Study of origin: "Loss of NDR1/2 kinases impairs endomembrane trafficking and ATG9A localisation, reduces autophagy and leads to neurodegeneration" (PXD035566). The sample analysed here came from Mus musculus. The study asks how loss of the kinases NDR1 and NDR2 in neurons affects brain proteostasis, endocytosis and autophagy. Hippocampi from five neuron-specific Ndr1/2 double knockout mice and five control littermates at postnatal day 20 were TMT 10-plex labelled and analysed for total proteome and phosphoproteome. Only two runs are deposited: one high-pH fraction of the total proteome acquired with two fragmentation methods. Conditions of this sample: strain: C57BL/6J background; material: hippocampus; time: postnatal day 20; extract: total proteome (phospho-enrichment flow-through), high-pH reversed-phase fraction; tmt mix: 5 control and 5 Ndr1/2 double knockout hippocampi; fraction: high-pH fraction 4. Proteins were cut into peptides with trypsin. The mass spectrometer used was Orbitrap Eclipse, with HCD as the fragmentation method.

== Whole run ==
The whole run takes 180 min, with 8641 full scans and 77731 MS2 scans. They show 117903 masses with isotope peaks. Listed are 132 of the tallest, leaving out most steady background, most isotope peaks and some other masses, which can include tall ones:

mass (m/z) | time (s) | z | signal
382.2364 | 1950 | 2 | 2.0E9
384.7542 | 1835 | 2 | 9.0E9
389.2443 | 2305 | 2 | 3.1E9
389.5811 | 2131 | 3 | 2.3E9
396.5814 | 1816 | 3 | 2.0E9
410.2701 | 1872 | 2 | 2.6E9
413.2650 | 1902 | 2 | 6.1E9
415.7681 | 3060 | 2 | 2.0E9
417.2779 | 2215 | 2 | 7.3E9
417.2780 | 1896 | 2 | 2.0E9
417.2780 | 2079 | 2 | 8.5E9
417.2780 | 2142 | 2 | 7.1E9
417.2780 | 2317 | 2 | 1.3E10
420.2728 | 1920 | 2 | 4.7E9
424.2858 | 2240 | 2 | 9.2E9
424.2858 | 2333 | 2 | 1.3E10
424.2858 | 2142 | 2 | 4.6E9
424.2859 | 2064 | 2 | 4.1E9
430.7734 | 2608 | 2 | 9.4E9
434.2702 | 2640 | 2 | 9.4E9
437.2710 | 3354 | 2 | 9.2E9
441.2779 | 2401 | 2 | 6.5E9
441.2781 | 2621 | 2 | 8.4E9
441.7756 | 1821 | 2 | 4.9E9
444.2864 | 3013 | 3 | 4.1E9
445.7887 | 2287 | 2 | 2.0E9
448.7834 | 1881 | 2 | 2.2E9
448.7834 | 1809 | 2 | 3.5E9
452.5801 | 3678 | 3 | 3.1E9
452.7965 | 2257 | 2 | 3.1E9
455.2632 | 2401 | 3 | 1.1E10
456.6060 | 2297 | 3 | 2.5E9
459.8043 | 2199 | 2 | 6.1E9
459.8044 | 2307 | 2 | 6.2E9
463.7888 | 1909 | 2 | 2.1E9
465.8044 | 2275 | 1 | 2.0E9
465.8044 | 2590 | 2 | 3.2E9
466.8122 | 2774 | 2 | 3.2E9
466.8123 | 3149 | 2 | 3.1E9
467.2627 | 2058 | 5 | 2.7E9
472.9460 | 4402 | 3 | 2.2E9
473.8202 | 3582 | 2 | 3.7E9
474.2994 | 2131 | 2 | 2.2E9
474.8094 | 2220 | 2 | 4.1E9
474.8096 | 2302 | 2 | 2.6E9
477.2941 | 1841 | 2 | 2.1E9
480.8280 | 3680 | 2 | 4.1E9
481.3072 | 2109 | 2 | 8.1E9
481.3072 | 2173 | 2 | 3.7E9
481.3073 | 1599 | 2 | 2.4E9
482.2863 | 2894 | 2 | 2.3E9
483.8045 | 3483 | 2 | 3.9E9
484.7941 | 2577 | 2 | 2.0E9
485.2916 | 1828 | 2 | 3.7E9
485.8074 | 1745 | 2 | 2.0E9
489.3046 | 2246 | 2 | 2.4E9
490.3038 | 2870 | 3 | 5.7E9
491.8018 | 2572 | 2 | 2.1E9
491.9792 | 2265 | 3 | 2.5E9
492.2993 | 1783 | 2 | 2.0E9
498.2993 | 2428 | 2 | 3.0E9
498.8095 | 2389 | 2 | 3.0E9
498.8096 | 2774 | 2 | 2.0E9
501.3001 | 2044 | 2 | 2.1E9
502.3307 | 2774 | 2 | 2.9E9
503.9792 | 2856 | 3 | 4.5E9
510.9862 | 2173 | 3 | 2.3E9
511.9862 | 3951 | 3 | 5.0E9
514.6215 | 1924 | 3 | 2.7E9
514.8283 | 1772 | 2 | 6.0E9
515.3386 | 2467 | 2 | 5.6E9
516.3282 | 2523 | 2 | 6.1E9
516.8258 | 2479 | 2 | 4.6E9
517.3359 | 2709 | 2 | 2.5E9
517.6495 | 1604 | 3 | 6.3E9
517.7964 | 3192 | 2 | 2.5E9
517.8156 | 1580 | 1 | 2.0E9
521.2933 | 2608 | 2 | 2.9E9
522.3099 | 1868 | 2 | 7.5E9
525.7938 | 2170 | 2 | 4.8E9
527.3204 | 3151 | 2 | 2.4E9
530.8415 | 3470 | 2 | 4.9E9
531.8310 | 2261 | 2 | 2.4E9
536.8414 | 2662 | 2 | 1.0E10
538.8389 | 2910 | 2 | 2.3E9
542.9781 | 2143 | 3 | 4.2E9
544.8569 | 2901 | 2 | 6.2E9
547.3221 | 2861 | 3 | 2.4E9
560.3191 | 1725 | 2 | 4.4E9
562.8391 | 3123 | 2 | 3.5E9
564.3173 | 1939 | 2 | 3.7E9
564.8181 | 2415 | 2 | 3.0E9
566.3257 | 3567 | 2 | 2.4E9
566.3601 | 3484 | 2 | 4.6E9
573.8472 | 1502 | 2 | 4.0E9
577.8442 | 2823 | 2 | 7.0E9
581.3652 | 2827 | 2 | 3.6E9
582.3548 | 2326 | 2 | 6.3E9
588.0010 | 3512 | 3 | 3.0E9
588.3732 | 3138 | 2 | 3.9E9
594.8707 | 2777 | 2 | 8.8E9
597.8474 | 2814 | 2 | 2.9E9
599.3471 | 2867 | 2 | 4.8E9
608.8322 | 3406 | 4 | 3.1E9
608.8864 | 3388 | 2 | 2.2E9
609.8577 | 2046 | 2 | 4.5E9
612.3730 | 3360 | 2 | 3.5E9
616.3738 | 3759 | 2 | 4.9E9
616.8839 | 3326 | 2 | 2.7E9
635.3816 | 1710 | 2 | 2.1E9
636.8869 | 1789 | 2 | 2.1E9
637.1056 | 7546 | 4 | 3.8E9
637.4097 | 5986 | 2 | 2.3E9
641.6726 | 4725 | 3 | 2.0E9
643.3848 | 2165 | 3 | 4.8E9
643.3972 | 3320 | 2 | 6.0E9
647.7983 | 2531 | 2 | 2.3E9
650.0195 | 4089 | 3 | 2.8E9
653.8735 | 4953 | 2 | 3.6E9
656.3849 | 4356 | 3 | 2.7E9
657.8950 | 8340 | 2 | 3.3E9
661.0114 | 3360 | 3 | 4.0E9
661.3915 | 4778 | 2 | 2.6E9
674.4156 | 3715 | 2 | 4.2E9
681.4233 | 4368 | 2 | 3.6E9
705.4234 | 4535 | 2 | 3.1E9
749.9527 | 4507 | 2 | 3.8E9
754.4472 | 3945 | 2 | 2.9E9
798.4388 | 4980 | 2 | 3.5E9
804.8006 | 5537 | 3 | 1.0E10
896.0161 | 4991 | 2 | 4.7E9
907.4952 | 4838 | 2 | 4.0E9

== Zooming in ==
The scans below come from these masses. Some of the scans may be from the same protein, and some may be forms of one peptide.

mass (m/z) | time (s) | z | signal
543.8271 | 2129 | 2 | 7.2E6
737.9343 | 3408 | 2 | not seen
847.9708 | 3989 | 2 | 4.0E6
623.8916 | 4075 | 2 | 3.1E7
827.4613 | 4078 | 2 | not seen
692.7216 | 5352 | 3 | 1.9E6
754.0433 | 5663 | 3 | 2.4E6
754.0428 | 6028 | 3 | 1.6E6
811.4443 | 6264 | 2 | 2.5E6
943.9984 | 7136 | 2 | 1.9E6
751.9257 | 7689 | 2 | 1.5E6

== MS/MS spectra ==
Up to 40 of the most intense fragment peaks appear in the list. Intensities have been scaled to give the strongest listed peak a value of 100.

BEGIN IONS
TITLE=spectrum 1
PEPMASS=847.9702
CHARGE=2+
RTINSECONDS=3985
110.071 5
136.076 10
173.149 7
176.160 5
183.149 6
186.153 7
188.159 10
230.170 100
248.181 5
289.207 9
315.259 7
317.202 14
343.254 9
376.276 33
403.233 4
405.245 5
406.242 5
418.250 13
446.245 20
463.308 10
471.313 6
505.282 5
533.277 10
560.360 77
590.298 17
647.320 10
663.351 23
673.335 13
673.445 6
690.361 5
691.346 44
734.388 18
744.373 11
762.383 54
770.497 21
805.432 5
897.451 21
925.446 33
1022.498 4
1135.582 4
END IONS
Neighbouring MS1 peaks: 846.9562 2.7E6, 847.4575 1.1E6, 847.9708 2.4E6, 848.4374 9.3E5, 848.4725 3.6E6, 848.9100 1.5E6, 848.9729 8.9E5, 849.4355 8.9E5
ID: [TMT6plex]-SESGTAYPLPSK[TMT6plex]
Certainty: secure, 99%
Also possible: n/a
Peak annotations: imm. Y 136.08, intact tag 230.17, a1 289.21, b1 317.20, y1 376.28, a2 418.25, b2 446.25, y2 463.31, a3 505.28, b3 533.28, y3 560.36, b4 590.30, a5 663.35, b5-H2O 673.34, y4 673.45, b5 691.35, a6 734.39, b6-H2O 744.37, b6 762.38, y5 770.50, a7 897.45, b7 925.45, b8 1022.50, b9 1135.58

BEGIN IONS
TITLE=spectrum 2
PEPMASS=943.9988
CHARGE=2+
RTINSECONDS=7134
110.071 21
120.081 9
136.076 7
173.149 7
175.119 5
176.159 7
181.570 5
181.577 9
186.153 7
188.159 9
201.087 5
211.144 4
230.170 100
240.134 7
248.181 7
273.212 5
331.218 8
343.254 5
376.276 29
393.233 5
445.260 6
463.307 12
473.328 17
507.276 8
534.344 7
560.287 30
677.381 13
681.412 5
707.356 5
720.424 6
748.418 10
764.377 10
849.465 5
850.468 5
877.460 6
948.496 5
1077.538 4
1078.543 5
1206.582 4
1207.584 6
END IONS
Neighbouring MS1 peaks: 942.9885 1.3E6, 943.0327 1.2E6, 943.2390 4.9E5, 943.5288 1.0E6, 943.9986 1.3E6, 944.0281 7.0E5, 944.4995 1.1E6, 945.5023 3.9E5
ID: [TMT6plex]-TNDFGLAEEFASK[TMT6plex]
Certainty: secure, 99%
Also possible: n/a
Peak annotations: imm. F 120.08, intact tag 230.17, b1 331.22, y1 376.28, b2 445.26, y2 463.31, y3 534.34, b3 560.29, y4 681.41, b4 707.36, b5 764.38, a6 849.47, b6 877.46, b7 948.50, b8 1077.54, b8 13C 1078.54, b9 1206.58, b9 13C 1207.58

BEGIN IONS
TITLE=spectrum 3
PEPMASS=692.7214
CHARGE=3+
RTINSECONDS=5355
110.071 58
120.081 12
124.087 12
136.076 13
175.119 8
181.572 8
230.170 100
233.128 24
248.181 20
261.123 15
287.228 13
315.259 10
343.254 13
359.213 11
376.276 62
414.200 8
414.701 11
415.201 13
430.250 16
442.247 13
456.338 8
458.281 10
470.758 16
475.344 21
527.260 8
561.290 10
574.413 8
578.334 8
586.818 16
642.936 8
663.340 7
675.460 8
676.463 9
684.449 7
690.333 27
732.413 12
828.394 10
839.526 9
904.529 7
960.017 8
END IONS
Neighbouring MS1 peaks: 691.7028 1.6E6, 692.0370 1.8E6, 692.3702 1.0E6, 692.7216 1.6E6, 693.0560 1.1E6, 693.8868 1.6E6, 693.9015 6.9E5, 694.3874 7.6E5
ID: [TMT6plex]-LLLDRGC[Carbamidomethyl]DVNLSDK[TMT6plex]
Certainty: probable, 90%
Also possible: n/a
Peak annotations: intact tag 230.17, a1 315.26, b1 343.25, y1 376.28, b2 456.34, y3 578.33, b8^2+ 586.82, b4 684.45, y6 904.53
Probable second peptide in the scan: [TMT6plex]-EAMEHPYFYTVVK[TMT6plex] (3+), giving b2 430.25, y2 475.34, b3 561.29, y3 574.41, y4 675.46, b4 690.33

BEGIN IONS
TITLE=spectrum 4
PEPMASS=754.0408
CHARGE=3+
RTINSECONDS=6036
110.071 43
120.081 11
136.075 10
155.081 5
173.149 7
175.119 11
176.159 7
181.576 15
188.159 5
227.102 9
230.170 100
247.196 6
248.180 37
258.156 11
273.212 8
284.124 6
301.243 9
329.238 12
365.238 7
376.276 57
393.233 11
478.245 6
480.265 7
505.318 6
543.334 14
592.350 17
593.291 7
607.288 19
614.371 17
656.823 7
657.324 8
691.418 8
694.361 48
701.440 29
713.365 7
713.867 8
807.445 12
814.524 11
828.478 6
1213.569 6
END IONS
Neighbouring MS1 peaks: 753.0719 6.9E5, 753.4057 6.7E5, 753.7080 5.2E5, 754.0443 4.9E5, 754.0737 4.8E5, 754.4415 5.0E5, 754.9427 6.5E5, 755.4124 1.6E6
ID: [TMT6plex]-VVDAPGGGSMLVM[Oxidation]EHLDMR with an M+1 precursor
Certainty: outside chance, 15%
Also possible: [TMT6plex]-VVDAPGGGSMLVMEHLDM[Oxidation]R with an M+1 precursor - outside chance, 10%; [TMT6plex]-VVDAPGGGSM[Oxidation]LVMEHLDMR with an M+1 precursor - outside chance, 5%
These differ only in where the modification sits.
Peak annotations for the first candidate: imm. H 110.07, y1 175.12, intact tag 230.17, a1 301.24, b1 329.24, b3 543.33, b4 614.37, b7-H2O 807.45

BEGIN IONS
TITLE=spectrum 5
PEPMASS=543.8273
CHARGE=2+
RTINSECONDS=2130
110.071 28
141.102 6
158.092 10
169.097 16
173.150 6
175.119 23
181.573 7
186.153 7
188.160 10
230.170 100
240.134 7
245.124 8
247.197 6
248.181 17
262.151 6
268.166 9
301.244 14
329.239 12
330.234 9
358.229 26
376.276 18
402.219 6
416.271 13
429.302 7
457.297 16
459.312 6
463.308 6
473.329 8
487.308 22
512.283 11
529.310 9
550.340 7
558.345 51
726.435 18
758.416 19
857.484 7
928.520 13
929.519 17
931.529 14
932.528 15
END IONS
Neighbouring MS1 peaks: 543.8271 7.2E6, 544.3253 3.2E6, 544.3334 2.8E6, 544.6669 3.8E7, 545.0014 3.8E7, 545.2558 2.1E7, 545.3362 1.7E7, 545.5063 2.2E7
ID: [TMT6plex]-VSAAPAVSR
Certainty: secure, 99%
Also possible: n/a
Peak annotations: y1-NH3 158.09, y1 175.12, intact tag 230.17, internal-AAP 240.13, y2-NH3 245.12, y2 262.15, internal-PAV 268.17, a1 301.24, b1 329.24, b2 416.27, a3 459.31, b3 487.31, y5-NH3 512.28, y5 529.31, b4 558.35, b6 726.44, y8 758.42

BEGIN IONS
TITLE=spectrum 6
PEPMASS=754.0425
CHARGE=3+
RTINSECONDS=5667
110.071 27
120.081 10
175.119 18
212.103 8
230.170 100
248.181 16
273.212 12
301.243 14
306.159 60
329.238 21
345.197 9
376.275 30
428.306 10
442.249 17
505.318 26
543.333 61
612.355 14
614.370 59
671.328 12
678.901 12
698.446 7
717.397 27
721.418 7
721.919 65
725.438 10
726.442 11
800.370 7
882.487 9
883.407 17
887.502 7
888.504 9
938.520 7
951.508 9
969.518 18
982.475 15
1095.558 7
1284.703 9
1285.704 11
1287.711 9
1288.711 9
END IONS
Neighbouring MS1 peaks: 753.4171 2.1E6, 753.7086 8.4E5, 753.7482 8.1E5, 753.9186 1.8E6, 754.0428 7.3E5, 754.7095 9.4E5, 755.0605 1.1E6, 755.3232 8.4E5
ID: [TMT6plex]-VVDAPGGGSMLVM[Oxidation]EHLDMR with an M+1 precursor
Certainty: favoured, 70%
Also possible: [TMT6plex]-VVDAPGGGSM[Oxidation]LVMEHLDMR with an M+1 precursor - outside chance, 25%
These differ only in where the modification sits.
Peak annotations for the first candidate: imm. H 110.07, y1 175.12, internal-PGG 212.10, intact tag 230.17, a1 301.24, y2 306.16, b1 329.24, b2 428.31, b3 543.33, b4 614.37, y5 671.33, y6 800.37, b8 882.49, y7-CH4SO 883.41, b9-H2O 951.51, b9 969.52, y8-CH4SO 982.48, y9-CH4SO 1095.56

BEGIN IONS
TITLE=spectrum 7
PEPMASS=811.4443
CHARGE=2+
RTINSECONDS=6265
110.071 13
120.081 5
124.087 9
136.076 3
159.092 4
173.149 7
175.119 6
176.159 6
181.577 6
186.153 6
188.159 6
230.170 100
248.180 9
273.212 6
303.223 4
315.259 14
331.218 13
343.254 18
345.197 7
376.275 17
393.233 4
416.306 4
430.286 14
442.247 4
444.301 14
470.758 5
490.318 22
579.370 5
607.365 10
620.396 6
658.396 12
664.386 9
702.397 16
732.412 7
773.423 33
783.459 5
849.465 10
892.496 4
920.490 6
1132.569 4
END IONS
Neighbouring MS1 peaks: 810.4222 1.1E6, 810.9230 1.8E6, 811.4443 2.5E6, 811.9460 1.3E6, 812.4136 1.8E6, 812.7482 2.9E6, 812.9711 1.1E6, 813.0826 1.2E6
ID: [TMT6plex]-LSLDDFPDNK[TMT6plex]
Certainty: secure, 99%
Also possible: n/a
Peak annotations: imm. F 120.08, intact tag 230.17, a1 315.26, b1 343.25, y1 376.28, b2 430.29, y2 490.32, b4 658.40, y4 702.40, b5 773.42, y5 849.47, a6 892.50, b6 920.49, b8 1132.57

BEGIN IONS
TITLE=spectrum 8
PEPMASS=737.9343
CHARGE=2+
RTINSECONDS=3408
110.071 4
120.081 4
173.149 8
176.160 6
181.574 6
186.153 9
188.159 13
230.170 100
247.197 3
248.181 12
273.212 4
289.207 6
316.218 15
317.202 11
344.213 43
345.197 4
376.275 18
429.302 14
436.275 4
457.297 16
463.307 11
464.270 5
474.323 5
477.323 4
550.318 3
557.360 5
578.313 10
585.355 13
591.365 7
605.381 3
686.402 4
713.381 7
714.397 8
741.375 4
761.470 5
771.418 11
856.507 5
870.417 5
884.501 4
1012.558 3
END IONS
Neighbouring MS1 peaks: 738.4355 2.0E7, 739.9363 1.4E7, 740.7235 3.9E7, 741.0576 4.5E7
ID: [TMT6plex]-NLQEGLQSK[TMT6plex]
Certainty: secure, 99%
Also possible: n/a
Peak annotations: intact tag 230.17, a1 316.22, b1 344.21, y1 376.28, a2 429.30, b2 457.30, y2 463.31, a3 557.36, b3 585.36, y3 591.37, a4 686.40, b4 714.40, y5 761.47, b5 771.42, a6 856.51, b6 884.50, b7 1012.56
Probable second peptide in the scan: [TMT6plex]-SFNYEQTK[TMT6plex] (2+), giving b2 464.27, y2 477.32, b3 578.31, y3 605.38, b4 741.38, b5 870.42

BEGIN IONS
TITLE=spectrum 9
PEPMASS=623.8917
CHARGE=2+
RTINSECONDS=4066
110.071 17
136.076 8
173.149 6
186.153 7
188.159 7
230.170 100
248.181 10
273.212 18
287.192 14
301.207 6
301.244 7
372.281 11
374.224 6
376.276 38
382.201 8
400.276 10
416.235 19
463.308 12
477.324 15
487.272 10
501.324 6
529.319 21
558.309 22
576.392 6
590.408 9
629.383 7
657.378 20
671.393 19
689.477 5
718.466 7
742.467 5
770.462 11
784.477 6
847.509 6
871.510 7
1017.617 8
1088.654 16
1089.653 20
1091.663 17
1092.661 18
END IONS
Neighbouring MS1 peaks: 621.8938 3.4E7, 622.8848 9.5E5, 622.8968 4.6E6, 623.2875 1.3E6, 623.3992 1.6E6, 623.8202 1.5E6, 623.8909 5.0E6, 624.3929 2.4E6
ID: [TMT6plex]-ADAALISK[TMT6plex]
Certainty: secure, 98%
Also possible: n/a
Peak annotations: intact tag 230.17, a1 273.21, b1 301.21, y1 376.28, b2 416.24, y2 463.31, b3 487.27, b4 558.31, y3 576.39, b5 671.39, y4 689.48, b6 784.48, b7 871.51

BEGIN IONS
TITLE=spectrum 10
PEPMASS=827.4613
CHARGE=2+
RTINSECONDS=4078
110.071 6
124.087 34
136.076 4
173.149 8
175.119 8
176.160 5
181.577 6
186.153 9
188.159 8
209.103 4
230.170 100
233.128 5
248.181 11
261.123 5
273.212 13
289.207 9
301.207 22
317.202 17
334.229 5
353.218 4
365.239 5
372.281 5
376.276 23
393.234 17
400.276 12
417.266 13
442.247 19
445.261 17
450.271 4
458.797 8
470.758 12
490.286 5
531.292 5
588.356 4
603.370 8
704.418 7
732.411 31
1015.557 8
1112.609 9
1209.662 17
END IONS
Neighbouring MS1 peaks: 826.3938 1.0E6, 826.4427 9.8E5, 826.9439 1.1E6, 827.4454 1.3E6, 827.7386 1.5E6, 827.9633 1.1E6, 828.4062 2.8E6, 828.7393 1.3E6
ID: [TMT6plex]-SQPPPSVPSPYIR
Certainty: secure, 99%
Also possible: n/a
Peak annotations: imm. Y 136.08, y1 175.12, intact tag 230.17, a1 289.21, b1 317.20, a2 417.27, b2 445.26, y4-NH3 531.29, y6 732.41, y9 1015.56, y10 1112.61, y11 1209.66

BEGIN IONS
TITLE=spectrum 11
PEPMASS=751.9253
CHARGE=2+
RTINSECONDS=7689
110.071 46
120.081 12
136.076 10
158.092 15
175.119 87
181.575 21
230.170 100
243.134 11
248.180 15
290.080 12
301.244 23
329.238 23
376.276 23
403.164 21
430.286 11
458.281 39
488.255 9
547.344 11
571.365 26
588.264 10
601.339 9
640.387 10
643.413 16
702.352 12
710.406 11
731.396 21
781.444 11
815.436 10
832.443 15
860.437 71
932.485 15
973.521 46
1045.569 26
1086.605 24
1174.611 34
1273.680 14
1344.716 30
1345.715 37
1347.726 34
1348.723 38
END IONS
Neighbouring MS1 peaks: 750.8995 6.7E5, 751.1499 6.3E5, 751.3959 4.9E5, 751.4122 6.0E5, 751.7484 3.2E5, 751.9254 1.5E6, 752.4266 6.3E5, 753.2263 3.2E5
ID: [TMT6plex]-VEIC[Carbamidomethyl]ELLLER
Certainty: secure, 99%
Also possible: n/a
Peak annotations: y1-NH3 158.09, y1 175.12, intact tag 230.17, internal-EI 243.13, internal-C[Carbamidomethyl]E 290.08, a1 301.24, b1 329.24, internal-EIC[Carbamidomethyl] 403.16, a2 430.29, b2 458.28, b3 571.37, y5 643.41, b4 731.40, a5 832.44, b5 860.44, y7 932.49, b6 973.52, y8 1045.57, b7 1086.61, y9 1174.61

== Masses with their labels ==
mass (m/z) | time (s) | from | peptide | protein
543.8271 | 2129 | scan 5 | [TMT6plex]-VSAAPAVSR | Tanc1
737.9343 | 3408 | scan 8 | [TMT6plex]-NLQEGLQSK[TMT6plex] | Tanc1
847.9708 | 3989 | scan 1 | [TMT6plex]-SESGTAYPLPSK[TMT6plex] | Tanc1
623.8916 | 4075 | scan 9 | [TMT6plex]-ADAALISK[TMT6plex] | Tanc1
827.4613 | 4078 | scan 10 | [TMT6plex]-SQPPPSVPSPYIR | Tanc1
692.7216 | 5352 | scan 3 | [TMT6plex]-LLLDRGC[Carbamidomethyl]DVNLSDK[TMT6plex] | Tanc1
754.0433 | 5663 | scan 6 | [TMT6plex]-VVDAPGGGSMLVM[Oxidation]EHLDMR with an M+1 precursor (site uncertain) | Fn3krp
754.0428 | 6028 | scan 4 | [TMT6plex]-VVDAPGGGSMLVM[Oxidation]EHLDMR with an M+1 precursor (only a guess) | Fn3krp, if the peptide is right
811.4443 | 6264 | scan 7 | [TMT6plex]-LSLDDFPDNK[TMT6plex] | Tanc1
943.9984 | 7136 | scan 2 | [TMT6plex]-TNDFGLAEEFASK[TMT6plex] | Tanc1
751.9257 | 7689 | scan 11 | [TMT6plex]-VEIC[Carbamidomethyl]ELLLER | Tanc1

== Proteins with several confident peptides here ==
- Scans 1, 2, 3, 5, 7, 8, 9, 10 and 11: 9 peptides of Protein TANC1 (Tanc1, Q0VGY8). These scans cover residues 642-651, 681-688, 1089-1098, 1127-1140, 1346-1358, 1474-1495, 1567-1575 and 1609-1620 of its 1856 residues.